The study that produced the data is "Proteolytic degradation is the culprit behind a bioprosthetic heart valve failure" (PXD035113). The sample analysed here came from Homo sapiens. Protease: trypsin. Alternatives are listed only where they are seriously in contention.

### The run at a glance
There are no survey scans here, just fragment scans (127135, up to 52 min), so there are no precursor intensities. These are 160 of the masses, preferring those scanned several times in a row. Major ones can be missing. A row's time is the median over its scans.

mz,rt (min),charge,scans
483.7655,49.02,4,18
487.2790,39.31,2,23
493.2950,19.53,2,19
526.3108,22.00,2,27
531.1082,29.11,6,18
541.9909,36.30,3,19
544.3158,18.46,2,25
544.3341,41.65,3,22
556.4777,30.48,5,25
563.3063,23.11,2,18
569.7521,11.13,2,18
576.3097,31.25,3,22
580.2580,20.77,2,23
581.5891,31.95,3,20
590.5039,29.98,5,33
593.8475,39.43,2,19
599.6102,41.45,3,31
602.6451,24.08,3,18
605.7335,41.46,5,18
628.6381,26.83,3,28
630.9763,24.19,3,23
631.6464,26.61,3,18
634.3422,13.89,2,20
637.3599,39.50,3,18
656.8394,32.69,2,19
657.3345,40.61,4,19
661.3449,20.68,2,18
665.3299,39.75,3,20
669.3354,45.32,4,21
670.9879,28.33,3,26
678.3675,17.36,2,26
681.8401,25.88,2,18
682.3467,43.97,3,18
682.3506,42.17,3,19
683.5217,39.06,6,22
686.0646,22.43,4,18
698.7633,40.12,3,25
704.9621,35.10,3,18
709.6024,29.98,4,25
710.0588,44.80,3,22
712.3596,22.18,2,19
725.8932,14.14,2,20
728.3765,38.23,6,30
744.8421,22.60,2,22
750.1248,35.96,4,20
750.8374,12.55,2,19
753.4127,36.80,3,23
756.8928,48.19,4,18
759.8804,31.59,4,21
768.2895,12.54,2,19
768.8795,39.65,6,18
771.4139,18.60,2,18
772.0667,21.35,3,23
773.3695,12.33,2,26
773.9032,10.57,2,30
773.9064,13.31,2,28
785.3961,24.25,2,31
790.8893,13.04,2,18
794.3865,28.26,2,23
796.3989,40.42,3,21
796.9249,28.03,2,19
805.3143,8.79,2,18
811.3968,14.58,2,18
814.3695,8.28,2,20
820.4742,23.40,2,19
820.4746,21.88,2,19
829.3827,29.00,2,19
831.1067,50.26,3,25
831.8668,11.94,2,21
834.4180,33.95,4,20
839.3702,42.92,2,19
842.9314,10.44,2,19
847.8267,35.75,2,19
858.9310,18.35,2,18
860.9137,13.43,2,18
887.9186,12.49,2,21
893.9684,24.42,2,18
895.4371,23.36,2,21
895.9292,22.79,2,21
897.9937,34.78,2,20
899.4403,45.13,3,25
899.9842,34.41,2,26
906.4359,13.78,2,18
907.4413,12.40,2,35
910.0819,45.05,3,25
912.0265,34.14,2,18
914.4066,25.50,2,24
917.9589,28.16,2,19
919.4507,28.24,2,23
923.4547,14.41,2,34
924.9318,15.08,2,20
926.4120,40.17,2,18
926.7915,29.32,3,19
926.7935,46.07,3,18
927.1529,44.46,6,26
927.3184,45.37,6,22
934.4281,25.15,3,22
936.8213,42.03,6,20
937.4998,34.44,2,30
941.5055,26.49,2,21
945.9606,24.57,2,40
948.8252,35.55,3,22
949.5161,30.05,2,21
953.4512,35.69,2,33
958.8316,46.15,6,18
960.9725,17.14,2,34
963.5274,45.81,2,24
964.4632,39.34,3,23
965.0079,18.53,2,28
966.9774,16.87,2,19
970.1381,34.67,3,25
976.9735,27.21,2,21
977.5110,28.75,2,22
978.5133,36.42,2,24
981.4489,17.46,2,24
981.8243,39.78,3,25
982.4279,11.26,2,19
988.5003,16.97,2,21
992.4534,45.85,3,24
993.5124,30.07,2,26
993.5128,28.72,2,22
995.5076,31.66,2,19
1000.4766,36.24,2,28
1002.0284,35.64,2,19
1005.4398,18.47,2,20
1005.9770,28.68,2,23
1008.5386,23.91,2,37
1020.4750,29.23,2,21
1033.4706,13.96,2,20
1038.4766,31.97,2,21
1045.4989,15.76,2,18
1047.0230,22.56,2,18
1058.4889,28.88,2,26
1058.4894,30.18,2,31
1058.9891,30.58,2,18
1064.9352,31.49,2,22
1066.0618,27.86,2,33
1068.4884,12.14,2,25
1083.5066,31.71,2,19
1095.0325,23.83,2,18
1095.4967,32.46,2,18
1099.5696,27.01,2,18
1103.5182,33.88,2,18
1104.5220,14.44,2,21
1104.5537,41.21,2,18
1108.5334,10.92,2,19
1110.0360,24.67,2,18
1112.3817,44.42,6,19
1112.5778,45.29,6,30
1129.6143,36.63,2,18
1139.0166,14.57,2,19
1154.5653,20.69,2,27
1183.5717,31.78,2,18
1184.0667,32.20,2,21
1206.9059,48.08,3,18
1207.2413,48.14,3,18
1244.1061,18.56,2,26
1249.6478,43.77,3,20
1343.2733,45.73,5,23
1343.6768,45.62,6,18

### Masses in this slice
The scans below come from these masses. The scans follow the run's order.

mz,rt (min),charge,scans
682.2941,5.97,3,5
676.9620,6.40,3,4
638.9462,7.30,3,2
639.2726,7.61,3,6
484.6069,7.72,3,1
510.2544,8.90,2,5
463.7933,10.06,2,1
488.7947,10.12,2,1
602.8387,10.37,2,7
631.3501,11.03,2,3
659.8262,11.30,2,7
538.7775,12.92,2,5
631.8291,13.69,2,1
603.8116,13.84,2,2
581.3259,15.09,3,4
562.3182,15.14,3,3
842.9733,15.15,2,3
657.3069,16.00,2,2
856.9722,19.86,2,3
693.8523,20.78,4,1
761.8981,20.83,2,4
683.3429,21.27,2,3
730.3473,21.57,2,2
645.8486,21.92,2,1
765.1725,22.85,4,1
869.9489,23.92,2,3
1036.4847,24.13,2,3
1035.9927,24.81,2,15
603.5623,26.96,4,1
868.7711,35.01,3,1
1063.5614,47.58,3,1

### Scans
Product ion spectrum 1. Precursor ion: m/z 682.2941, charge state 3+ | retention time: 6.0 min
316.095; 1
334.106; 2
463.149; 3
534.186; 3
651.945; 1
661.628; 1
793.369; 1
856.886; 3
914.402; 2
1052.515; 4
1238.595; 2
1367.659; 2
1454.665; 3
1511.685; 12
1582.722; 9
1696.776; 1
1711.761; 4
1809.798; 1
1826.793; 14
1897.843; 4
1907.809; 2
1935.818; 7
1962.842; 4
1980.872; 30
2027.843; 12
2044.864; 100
Ion assignments:
  316.095 b_3-H2O
  334.106 b_3
  463.149 b_4
  534.186 b_5
  1052.515 y_9
  1238.595 y_11
  1454.665 y_13
  1511.685 y_14
  1582.722 y_15
  1711.761 y_16
  1826.793 y_17
  1897.843 y_18
  2044.864 parent
Sequence: M[+15.9949]ADEAGSEADHEGTHSTKR (probable, 90%)

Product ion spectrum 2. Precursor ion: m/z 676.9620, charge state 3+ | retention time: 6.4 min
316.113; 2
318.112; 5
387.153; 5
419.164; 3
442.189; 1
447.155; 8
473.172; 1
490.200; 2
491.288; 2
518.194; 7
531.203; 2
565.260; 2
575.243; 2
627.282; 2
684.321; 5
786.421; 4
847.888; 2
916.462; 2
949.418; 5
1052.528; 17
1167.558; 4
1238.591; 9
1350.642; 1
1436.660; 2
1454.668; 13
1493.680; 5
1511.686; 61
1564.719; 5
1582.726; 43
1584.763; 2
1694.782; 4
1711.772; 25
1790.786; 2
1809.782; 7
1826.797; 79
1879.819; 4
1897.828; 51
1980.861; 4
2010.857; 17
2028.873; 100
Against scan 1, this peptide measures about 16.00 Da lighter. Recurring here: scan 1's y_9, y_11, y_13, y_14, y_15, y_16, y_17 and y_18. Moved by the same mass: that scan's b_3 to 318.112, b_4 to 447.155, b_5 to 518.194.
Ion assignments:
  316.113 ADE internal
  318.112 b_3
  387.153 ADEA internal
  419.164 a_4
  447.155 b_4
  490.200 a_5
  518.194 b_5
  684.321 y_12++
  786.421 y_7
  949.418 y_18++
  1052.528 y_9
  1167.558 y_10
  1238.591 y_11
  1436.660 y_13-H2O
  1454.668 y_13
  1493.680 y_14-H2O
  1511.686 y_14
  1564.719 y_15-H2O
  1582.726 y_15
  1711.772 y_16
  1809.782 y_17-NH3
  1826.797 y_17
  1879.819 y_18-H2O
  1897.828 y_18
  2028.873 parent
Sequence: MADEAGSEADHEGTHSTKR (confident, 99%)

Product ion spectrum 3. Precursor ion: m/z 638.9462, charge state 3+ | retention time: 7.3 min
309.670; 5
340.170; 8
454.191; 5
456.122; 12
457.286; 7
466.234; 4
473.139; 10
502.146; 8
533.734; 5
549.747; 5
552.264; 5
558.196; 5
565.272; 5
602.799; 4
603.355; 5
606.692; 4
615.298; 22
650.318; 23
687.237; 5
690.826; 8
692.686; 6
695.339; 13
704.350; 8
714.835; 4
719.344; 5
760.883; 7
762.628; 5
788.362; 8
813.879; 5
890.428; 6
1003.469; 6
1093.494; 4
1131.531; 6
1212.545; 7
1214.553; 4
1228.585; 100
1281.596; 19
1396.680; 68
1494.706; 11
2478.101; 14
Ion assignments:
  457.286 y_4
  565.272 PAPQNG internal
  650.318 y_13++
  687.237 b_6
  704.350 y_6
  1003.469 y_10
  1131.531 y_11
  1228.585 y_12
  1281.596 y_13-H2O
  1396.680 y_14
Sequence: EC[+57.0215]DNPAPQNGGASC[+57.0215]PGRK (probable, 90%)

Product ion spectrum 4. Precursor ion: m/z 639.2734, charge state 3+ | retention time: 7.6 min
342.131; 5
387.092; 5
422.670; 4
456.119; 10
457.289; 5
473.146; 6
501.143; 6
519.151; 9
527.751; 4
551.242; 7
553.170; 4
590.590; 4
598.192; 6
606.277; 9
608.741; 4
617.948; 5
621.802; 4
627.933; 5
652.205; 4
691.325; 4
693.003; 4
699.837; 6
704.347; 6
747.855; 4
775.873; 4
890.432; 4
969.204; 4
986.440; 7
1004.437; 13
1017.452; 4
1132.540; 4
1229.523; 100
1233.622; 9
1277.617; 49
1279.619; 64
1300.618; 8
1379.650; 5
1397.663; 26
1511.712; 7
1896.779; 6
Against scan 3, the neutral mass is about 0.98 Da heavier. Recurring here: scan 3's y_4 and y_6. Shifted by that mass: that scan's y_14 to 1397.663.
Ion assignments:
  387.092 b_3-H2O
  457.289 y_4
  501.143 b_4-H2O
  519.151 b_4
  598.192 b_5-H2O
  606.277 y_12-H2O++
  704.347 y_6
  747.855 y_15-NH3++
  986.440 y_10-H2O
  1300.618 y_13
  1379.650 y_14-H2O
  1397.663 y_14
  1511.712 y_15
Sequence: EC[+57.0215]DNPAPQN[+0.9840]GGASC[+57.0215]PGRK (likely, 75%); else EC[+57.0215]DNPAPQ[+0.9840]NGGASC[+57.0215]PGRK (unlikely, 10%)
Localization is not certain.

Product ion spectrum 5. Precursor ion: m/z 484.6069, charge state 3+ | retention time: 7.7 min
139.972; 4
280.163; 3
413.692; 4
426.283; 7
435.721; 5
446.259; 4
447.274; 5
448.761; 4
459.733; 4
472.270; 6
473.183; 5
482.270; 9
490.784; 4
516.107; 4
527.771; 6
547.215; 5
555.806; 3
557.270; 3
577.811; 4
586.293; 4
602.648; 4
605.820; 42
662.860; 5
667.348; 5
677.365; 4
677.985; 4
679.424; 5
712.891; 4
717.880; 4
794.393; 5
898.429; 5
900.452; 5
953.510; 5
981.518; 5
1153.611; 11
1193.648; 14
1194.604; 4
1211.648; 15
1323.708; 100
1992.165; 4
Ion assignments:
  426.283 LGVR internal
  482.270 b_10-NH3++
  490.784 b_10++
  527.771 y_10++
  586.293 y_6
  605.820 y_12++
  898.429 y_9
  1153.611 y_11
  1323.708 y_13
Sequence: KLGVRPSQGGEAPR (confident, 99%)

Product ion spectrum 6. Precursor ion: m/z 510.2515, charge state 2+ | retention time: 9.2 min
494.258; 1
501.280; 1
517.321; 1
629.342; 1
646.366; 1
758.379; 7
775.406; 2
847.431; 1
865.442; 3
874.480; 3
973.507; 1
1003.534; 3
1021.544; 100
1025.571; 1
Ion assignments: nothing assigned
Sequence: no peptide assigned

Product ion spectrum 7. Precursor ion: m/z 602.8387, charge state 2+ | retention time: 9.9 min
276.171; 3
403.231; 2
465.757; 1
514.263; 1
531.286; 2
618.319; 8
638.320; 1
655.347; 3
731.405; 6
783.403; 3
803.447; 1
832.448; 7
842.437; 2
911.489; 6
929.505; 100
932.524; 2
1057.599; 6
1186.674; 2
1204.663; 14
Ion assignments:
  276.171 b_2
  403.231 y_3
  465.757 b_8++
  514.263 y_4-NH3
  531.286 y_4
  618.319 y_5
  731.405 y_6
  832.448 y_7
  911.489 y_8-H2O
  929.505 y_8
  1057.599 y_9
  1204.663 parent
Sequence: FKPTLSQQQK (confident, 99%)

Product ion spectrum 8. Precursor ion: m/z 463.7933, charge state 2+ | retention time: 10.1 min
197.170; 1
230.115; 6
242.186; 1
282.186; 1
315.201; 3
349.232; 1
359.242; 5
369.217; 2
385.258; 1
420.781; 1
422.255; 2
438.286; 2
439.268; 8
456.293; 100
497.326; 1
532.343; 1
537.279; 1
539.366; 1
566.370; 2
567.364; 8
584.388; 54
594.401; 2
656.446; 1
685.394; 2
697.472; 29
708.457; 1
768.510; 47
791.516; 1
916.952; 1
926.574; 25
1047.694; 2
Ion assignments:
  230.115 b_3
  242.186 LK internal
  359.242 y_3
  438.286 y_4-H2O
  439.268 y_4-NH3
  456.293 y_4
  567.364 y_5-NH3
  584.388 y_5
  697.472 y_6
  768.510 y_7
  926.574 parent
Sequence: SAALKPALR (confident, 99%)

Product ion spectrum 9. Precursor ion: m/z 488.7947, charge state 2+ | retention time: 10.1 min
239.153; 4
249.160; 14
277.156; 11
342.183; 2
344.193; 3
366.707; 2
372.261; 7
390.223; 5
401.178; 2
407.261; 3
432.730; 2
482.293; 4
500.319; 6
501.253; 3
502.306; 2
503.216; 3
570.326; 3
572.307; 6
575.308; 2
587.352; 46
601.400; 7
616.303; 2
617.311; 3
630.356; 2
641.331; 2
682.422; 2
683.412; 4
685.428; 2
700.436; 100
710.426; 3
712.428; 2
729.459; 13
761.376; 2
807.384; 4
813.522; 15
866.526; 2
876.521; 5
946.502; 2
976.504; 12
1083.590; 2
Ion assignments:
  249.160 a_2
  277.156 b_2
  344.193 SQK internal
  372.261 y_3
  407.261 y_7++
  500.319 y_4
  570.326 y_5-NH3
  587.352 y_5
  682.422 y_6-H2O
  683.412 y_6-NH3
  700.436 y_6
  813.522 y_7
Sequence: YLLSQKPK (confident, 99%)

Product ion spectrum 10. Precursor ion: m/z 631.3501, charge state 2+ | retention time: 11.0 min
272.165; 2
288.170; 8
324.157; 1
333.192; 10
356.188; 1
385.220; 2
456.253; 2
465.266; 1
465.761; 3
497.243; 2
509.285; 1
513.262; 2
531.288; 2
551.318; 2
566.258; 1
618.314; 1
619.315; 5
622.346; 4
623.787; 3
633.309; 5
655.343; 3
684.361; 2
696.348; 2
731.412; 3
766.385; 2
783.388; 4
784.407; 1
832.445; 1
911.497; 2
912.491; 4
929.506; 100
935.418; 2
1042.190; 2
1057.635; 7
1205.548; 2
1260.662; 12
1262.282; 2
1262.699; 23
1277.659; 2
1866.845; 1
Ion assignments:
  333.192 b_2
  385.220 y_3-H2O
  456.253 y_8-H2O++
  531.288 b_4
  618.314 y_5
  622.346 parent-H2O++
  731.412 b_6
  832.445 y_7
  911.497 y_8-H2O
  912.491 y_8-NH3
  929.506 y_8
Sequence: [+57.0215]-FKPTLSQQQK (possible, 50%); else FK[+57.0215]PTLSQQQK (unlikely, 25%)
Localization is not certain.

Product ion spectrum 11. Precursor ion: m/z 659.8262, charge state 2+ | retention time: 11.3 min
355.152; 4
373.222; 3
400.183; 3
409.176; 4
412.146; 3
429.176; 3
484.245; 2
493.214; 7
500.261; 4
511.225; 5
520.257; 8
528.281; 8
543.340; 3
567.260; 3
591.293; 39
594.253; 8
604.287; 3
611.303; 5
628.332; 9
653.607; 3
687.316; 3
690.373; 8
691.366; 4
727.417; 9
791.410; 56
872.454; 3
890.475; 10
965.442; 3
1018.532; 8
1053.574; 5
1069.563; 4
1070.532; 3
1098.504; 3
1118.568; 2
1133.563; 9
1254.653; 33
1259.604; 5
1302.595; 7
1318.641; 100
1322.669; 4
Ion assignments:
  373.222 y_3
  412.146 b_4-NH3
  429.176 b_4
  520.257 y_4
  591.293 y_5
  690.373 y_6
  791.410 y_7
  872.454 y_8-H2O
  890.475 y_8
  1018.532 y_9
  1069.563 y_10-CH4SO
  1133.563 y_10
  1318.641 parent
Sequence: GQDQVTVAM[+15.9949]TPR (confident, 98%)

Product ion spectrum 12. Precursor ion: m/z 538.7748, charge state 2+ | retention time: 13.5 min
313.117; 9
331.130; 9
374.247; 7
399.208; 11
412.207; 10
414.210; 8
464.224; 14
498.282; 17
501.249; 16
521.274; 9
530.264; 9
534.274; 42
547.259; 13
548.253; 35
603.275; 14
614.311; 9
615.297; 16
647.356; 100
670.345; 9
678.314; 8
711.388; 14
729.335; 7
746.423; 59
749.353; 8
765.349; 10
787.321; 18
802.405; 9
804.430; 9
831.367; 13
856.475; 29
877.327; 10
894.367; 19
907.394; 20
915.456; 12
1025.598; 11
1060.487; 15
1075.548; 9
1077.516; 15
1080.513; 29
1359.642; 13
Ion assignments:
  313.117 b_3-H2O
  331.130 b_3
  374.247 y_4
  501.249 QVLC[+57.0215] internal
  530.264 parent-NH3++
  534.274 y_5
  647.356 y_6
  746.423 y_7
  831.367 b_8
Sequence: DSQVLC[+57.0215]GAVK (confident, 99%)

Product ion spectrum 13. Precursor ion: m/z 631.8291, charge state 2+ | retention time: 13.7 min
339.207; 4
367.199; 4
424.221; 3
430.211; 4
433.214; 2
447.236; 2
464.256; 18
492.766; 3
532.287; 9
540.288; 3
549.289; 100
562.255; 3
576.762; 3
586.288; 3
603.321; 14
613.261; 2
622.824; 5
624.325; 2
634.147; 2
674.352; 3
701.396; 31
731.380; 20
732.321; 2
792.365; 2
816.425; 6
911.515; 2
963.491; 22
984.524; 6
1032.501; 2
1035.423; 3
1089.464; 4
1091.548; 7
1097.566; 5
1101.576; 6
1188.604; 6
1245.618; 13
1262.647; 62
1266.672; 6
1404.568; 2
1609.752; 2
Ion assignments:
  447.236 b_3
  622.824 parent-H2O++
  701.396 y_6
  816.425 y_7
  963.491 y_8
  1262.647 parent
Sequence: NK[+57.0215]FDPSLTQR (unlikely, 30%); else [+57.0215]-NKFDPSLTQR (unlikely, 10%)
Localization is not certain.

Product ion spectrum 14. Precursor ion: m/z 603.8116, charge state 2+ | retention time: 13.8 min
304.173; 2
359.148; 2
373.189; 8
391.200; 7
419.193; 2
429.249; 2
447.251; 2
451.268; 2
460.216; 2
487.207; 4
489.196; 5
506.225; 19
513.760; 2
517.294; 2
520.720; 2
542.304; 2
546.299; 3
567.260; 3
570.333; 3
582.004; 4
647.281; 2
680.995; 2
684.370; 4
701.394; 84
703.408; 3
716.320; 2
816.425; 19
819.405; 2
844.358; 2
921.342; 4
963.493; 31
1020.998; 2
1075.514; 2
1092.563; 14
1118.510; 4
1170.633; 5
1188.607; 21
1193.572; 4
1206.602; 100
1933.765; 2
Ion assignments:
  373.189 b_3-H2O
  391.200 b_3
  489.196 b_4-NH3
  506.225 b_4
  546.299 y_9++
  684.370 y_6-NH3
  701.394 y_6
  816.425 y_7
  963.493 y_8
Sequence: N[+0.9840]KFDPSLTQR (probable, 85%)

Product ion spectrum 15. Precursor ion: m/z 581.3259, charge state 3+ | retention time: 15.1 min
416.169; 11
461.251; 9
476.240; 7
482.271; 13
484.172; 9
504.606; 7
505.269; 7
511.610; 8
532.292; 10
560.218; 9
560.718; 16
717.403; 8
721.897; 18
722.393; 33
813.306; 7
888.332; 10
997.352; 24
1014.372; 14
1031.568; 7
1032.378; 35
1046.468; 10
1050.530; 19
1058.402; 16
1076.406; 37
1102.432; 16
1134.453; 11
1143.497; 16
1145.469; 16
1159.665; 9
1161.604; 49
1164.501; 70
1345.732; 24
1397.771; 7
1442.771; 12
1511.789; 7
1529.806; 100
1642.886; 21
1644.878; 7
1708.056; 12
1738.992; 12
Ion assignments:
  461.251 y_4
  532.292 y_5
  717.403 y_6
  721.897 y_13++
  1031.568 y_9
  1159.665 y_10
  1345.732 y_12
  1442.771 y_13
  1511.789 y_14-H2O
  1529.806 y_14
  1642.886 y_15
Sequence: VLSPADKTNVK[+57.0215]AAWGK (probable, 90%)

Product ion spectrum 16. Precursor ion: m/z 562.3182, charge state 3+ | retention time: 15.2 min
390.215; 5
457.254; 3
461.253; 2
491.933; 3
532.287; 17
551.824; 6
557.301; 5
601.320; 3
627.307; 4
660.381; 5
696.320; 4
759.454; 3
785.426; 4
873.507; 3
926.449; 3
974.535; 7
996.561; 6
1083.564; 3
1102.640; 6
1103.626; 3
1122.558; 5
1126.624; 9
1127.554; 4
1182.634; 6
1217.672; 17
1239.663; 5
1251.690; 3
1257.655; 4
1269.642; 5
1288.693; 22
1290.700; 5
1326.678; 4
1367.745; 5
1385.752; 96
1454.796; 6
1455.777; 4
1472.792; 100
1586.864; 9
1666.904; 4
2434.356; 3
Relative to scan 15, the neutral mass is about 57.02 Da lighter. Recurring here: scan 15's y_4 and y_5. Shifted by that mass: that scan's y_6 to 660.381, y_9 to 974.535, y_10 to 1102.640, y_12 to 1288.693, y_13 to 1385.752.
Ion assignments:
  390.215 y_3
  457.254 KAAW internal
  461.253 y_4
  532.287 y_5
  551.824 y_10++
  660.381 y_6
  759.454 y_7
  873.507 y_8
  974.535 y_9
  1102.640 y_10
  1217.672 y_11
  1288.693 y_12
  1367.745 y_13-H2O
  1385.752 y_13
  1454.796 y_14-H2O
  1455.777 y_14-NH3
  1472.792 y_14
Sequence: VLSPADKTNVKAAWGK (confident, 99%)

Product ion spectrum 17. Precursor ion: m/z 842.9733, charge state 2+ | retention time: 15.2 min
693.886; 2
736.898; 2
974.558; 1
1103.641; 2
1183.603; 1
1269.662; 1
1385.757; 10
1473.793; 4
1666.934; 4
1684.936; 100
Ion assignments:
  736.898 y_14++
  974.558 y_9
  1385.757 y_13
  1684.936 parent
Sequence: VLSPADKTNVKAAWGK (possible, 60%)

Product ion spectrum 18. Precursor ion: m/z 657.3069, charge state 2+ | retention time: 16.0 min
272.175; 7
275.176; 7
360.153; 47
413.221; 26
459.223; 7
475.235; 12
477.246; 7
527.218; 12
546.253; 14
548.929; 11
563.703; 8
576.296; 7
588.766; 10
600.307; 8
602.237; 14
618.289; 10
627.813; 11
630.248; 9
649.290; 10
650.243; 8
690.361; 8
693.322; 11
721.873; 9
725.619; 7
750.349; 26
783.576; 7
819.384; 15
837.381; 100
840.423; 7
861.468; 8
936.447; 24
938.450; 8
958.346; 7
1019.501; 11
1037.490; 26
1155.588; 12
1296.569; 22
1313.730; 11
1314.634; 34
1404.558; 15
Ion assignments:
  360.153 b_3-H2O
  459.223 b_4-H2O
  477.246 y_4
  546.253 b_5-H2O
  693.322 y_6
  750.349 y_7
  837.381 y_8
  936.447 y_9
  1019.501 y_10-H2O
  1037.490 y_10
Sequence: EFTVSGTDC[+57.0215]VAK (confident, 99%)

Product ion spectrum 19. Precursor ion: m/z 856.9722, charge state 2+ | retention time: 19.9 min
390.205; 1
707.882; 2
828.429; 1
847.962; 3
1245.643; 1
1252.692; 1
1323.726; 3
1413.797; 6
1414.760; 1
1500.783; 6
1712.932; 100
Ion assignments:
  847.962 parent-H2O++
  1245.643 y_11
  1252.692 b_12
  1323.726 b_13
  1500.783 y_14
  1712.932 parent
Sequence: VLSPADKTNVK[+27.9949]AAWGK (unlikely, 20%); else VLSPADK[+27.9949]TNVKAAWGK (unlikely, 15%)
Localization is not certain.

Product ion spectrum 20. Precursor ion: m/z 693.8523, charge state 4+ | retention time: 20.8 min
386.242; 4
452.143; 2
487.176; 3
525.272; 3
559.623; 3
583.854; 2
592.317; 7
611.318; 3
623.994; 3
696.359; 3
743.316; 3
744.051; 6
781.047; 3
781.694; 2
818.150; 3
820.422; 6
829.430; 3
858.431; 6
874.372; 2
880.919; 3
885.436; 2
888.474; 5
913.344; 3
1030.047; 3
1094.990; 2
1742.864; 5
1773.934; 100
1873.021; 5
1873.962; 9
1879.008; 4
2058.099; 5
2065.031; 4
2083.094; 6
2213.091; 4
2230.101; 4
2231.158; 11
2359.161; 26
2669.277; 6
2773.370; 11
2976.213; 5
Ion assignments:
  525.272 b_5-H2O
  559.623 y_14+++
  744.051 y_20+++
  1773.934 y_15
  1873.021 y_16
  2058.099 y_18
  2213.091 y_20-NH3
  2230.101 y_20
  2359.161 y_21
Sequence: LSNVEGDNAVPMQHNNRPTQPLKGR (probable, 85%)

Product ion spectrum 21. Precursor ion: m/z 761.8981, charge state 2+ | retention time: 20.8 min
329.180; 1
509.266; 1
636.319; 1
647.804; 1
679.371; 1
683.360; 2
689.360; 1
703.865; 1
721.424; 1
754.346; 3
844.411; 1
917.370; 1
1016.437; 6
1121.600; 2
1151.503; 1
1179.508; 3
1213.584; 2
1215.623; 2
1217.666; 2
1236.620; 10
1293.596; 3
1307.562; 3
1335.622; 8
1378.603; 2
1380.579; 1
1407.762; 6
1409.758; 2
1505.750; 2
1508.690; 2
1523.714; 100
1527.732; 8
Ion assignments:
  679.371 y_6
  844.411 b_8
  1407.762 y_13
Sequence: DRETAASLLQAGYK (possible, 45%)

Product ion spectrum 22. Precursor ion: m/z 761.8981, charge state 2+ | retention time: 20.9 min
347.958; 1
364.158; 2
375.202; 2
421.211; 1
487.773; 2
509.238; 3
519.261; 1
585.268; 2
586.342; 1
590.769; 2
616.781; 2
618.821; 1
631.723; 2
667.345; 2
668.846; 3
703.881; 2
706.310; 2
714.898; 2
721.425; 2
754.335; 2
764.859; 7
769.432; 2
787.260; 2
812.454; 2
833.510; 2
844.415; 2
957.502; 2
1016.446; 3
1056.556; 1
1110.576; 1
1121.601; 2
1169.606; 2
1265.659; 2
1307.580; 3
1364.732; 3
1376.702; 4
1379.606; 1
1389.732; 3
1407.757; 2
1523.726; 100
Ion assignments:
  421.211 y_4-NH3
  844.415 b_8
  957.502 b_9
  1376.702 b_13
  1389.732 y_13-H2O
  1407.757 y_13
Sequence: DRETAASLLQAGYK (likely, 65%)

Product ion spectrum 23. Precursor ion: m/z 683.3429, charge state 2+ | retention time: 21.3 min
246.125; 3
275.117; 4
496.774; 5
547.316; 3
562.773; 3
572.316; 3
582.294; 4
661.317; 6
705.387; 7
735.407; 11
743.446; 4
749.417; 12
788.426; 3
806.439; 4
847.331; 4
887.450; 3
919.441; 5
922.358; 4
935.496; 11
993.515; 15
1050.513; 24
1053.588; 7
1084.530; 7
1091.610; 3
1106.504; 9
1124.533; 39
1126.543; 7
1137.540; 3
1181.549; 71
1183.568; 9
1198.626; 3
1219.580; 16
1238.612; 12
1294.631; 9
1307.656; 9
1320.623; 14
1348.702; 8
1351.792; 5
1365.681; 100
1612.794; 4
Ion assignments:
  705.387 y_5
  788.426 y_6-H2O
  806.439 y_6
  935.496 y_7
  1050.513 y_8
  1106.504 b_9
  1181.549 y_9
  1219.580 b_10
  1294.631 y_10
  1365.681 parent
Sequence: ALMDETMK[+57.0215]ELK (unlikely, 30%); else ALMDETM[+57.0215]KELK (unlikely, 25%); else ALMDETMKE[+57.0215]LK (unlikely, 20%)
Localization is not certain.

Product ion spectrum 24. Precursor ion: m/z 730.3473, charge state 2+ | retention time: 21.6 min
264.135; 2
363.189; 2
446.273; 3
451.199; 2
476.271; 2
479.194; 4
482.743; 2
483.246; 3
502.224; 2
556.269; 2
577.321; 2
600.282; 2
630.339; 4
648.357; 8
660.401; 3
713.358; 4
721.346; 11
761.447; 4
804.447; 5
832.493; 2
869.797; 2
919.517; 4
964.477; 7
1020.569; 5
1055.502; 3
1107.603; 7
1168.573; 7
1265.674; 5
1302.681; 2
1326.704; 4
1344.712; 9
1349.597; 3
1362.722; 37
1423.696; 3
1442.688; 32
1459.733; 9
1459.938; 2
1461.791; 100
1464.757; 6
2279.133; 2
Ion assignments:
  264.135 a_2
  363.189 y_3
  476.271 y_4
  479.194 b_4-NH3
  482.743 y_8++
  556.269 y_9++
  577.321 y_5
  630.339 y_6-H2O
  648.357 y_6
  721.346 parent-H2O++
  804.447 y_7
  964.477 y_8
  1168.573 y_10
Sequence: QYGFC[+57.0215]K[+27.9949]ATLSEK (probable, 90%)

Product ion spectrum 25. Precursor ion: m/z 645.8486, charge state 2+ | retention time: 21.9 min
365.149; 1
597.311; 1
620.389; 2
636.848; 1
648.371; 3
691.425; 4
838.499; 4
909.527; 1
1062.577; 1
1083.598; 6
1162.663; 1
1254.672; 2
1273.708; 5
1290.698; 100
Ion assignments: nothing assigned
Sequence: not identified

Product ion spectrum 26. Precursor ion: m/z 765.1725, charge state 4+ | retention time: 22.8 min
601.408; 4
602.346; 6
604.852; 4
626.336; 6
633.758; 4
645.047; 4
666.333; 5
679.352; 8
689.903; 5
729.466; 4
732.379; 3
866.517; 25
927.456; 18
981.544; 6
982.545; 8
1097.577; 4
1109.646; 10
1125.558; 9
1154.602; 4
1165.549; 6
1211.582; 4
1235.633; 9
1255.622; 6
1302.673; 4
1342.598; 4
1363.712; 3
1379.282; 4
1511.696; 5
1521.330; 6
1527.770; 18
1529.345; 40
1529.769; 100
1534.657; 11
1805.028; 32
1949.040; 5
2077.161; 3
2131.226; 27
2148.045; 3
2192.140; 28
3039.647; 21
Ion assignments:
  601.408 y_5
  602.346 y_16+++
  604.852 y_10++
  645.047 y_17+++
  729.466 y_6
  866.517 y_7
  927.456 b_9
  981.544 y_8
  1109.646 y_9
  1125.558 b_11
  1235.633 b_12-H2O
  1529.345 parent++
  1805.028 y_16
  1949.040 b_19
  2077.161 b_20
  2131.226 y_19
  2192.140 b_21
Sequence: VSDIRPGSDPTKPDATLVVKN[+0.9840]HQLIVTR (probable, 90%)

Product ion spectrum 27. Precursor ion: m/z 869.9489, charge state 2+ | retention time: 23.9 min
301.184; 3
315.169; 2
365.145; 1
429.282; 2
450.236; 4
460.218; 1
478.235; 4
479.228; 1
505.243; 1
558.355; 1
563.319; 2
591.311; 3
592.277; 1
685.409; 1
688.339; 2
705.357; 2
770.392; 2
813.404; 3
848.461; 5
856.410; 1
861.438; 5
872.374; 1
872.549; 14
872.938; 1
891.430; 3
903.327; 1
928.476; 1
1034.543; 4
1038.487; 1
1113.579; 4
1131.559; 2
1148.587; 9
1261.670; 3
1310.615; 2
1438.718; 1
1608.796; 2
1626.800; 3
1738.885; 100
Ion assignments:
  301.184 y_3
  315.169 b_3
  365.145 SNY internal
  429.282 y_4
  450.236 a_4
  460.218 b_4-H2O
  478.235 b_4
  505.243 NYLN internal
  563.319 a_5
  591.311 b_5
  685.409 y_6
  688.339 b_6-NH3
  705.357 b_6
  813.404 y_13++
  848.461 y_7
  861.438 parent-NH3++
  891.430 b_7
  1034.543 y_8
  1131.559 y_9-NH3
  1148.587 y_9
  1261.670 y_10
  1310.615 b_10
  1438.718 b_11
  1608.796 y_13-NH3
  1738.885 parent
Sequence: ISNYLNWYQQKPGK (confident, 99%)

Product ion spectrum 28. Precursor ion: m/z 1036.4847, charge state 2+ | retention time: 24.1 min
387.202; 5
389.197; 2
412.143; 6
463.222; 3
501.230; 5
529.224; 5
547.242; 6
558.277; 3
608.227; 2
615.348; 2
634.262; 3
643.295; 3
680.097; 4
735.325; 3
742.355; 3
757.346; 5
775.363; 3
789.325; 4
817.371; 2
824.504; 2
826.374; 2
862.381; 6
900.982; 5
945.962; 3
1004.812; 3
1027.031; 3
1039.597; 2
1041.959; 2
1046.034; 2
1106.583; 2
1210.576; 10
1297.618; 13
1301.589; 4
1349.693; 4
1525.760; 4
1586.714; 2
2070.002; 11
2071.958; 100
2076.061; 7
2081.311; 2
Ion assignments:
  387.202 y_3
  529.224 b_6-H2O
  547.242 b_6
  757.346 b_8-H2O
  775.363 b_8
  862.381 b_9
  1210.576 y_10
  1297.618 y_11
  1525.760 y_13
  1586.714 b_15
Sequence: SEGSSVN[+0.9840]LSPPLEQC[+57.0215]VPDR (probable, 85%)

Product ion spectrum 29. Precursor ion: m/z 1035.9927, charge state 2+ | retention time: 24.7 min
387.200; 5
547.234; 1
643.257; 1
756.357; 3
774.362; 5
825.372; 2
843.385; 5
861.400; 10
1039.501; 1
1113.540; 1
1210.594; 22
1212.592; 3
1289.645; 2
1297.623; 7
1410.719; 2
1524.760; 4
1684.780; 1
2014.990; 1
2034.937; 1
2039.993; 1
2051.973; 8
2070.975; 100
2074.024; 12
Against scan 28, this peptide measures about 0.98 Da lighter. Recurring here: scan 28's b_6, y_3 and y_10. Shifted by that mass: scan 28's b_8 to 774.362, b_9 to 861.400, y_13 to 1524.760.
Ion assignments:
  387.200 y_3
  547.234 b_6
  643.257 b_7-H2O
  756.357 b_8-H2O
  774.362 b_8
  843.385 b_9-H2O
  861.400 b_9
  1113.540 y_9
  1210.594 y_10
  1297.623 b_13
  1410.719 y_12
  1524.760 y_13
  1684.780 b_16
  2070.975 parent
Sequence: SEGSSVNLSPPLEQC[+57.0215]VPDR (probable, 90%)

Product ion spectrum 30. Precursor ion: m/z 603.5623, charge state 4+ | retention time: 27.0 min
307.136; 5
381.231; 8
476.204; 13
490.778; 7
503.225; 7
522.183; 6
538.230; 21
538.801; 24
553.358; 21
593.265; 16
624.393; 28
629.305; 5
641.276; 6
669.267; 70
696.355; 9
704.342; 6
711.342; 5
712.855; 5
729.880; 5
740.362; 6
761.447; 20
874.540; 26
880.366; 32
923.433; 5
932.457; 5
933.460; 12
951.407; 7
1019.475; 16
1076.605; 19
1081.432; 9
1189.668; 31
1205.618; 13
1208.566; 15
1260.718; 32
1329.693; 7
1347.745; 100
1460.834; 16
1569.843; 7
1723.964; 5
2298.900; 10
Ion assignments:
  381.231 y_6++
  476.204 b_9++
  538.230 b_5
  538.801 y_9++
  553.358 y_4
  624.393 y_5
  641.276 a_6
  669.267 b_6
  761.447 y_6
  874.540 y_7
  880.366 b_8
  951.407 b_9
  1076.605 y_9
  1189.668 y_10
  1260.718 y_11
  1347.745 y_12
  1460.834 y_13
Sequence: AHVDDMPNALSALSDLHAHKLR (confident, 98%)

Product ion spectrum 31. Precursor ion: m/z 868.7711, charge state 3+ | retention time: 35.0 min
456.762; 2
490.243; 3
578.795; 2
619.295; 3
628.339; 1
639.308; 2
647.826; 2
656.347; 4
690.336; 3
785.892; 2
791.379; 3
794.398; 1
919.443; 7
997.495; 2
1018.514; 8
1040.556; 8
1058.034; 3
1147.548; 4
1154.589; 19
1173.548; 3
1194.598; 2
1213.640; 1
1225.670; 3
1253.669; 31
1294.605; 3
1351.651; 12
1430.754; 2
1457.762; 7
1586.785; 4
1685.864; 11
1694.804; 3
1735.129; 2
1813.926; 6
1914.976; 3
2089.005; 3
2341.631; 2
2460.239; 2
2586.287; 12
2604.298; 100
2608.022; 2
Ion assignments:
  490.243 y_4
  619.295 y_5
  639.308 y_11-NH3++
  690.336 y_6
  791.379 y_7
  919.443 y_8
  1018.514 y_9
  1040.556 b_9
  1058.034 b_19++
  1147.548 y_10
  1154.589 b_10
  1225.670 a_11
  1253.669 b_11
  1294.605 y_11
  1351.651 y_12
  1457.762 b_13
  1586.785 b_14
  1685.864 b_15
  1813.926 b_16
  1914.976 b_17
  2089.005 y_19
  2604.298 parent
Sequence: PYRVPANLENVGFEVQTAEDDLK (confident, 99%)

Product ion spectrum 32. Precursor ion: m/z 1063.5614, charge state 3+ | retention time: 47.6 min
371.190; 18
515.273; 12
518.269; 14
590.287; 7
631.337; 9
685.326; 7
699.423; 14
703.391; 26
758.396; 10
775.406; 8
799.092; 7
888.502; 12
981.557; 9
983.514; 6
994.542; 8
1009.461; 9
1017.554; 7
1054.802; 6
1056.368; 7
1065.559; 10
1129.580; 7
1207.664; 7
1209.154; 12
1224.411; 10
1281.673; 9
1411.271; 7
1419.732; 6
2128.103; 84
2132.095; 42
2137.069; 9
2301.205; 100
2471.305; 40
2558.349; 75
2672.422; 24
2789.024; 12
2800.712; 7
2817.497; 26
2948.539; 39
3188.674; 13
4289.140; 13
Ion assignments:
  371.190 b_3
  518.269 b_4
  631.337 b_5
  775.406 b_7
  1009.461 y_7
  1207.664 y_20++
  2301.205 y_19
  2471.305 y_21
  2558.349 y_22
  3188.674 parent
Sequence: IQEFLSGLPEDTVLLLLNAIHFQGFW[+31.9898]R (unlikely, 35%)

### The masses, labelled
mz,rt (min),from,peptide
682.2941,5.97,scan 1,M[+15.9949]ADEAGSEADHEGTHSTKR
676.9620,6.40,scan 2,MADEAGSEADHEGTHSTKR
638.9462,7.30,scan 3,EC[+57.0215]DNPAPQNGGASC[+57.0215]PGRK
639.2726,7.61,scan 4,EC[+57.0215]DNPAPQN[+0.9840]GGASC[+57.0215]PGRK (site uncertain)
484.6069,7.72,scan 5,KLGVRPSQGGEAPR
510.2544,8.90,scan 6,not assigned
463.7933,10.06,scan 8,SAALKPALR
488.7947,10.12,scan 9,YLLSQKPK
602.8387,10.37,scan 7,FKPTLSQQQK
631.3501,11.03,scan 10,[+57.0215]-FKPTLSQQQK (only a guess)
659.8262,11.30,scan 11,GQDQVTVAM[+15.9949]TPR
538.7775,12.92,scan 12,DSQVLC[+57.0215]GAVK
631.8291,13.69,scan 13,NK[+57.0215]FDPSLTQR (only a guess)
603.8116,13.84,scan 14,N[+0.9840]KFDPSLTQR
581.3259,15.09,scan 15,VLSPADKTNVK[+57.0215]AAWGK
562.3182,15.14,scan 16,VLSPADKTNVKAAWGK
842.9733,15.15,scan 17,VLSPADKTNVKAAWGK (uncertain)
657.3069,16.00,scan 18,EFTVSGTDC[+57.0215]VAK
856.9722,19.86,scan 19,VLSPADKTNVK[+27.9949]AAWGK (only a guess)
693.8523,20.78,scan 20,LSNVEGDNAVPMQHNNRPTQPLKGR
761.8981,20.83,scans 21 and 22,DRETAASLLQAGYK (uncertain)
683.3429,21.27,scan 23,ALMDETMK[+57.0215]ELK (only a guess)
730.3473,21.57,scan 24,QYGFC[+57.0215]K[+27.9949]ATLSEK
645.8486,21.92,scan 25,not assigned
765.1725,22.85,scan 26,VSDIRPGSDPTKPDATLVVKN[+0.9840]HQLIVTR
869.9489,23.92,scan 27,ISNYLNWYQQKPGK
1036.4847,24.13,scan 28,SEGSSVN[+0.9840]LSPPLEQC[+57.0215]VPDR
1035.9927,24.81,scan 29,SEGSSVNLSPPLEQC[+57.0215]VPDR
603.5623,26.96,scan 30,AHVDDMPNALSALSDLHAHKLR
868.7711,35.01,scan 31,PYRVPANLENVGFEVQTAEDDLK
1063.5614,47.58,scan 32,IQEFLSGLPEDTVLLLLNAIHFQGFW[+31.9898]R (only a guess)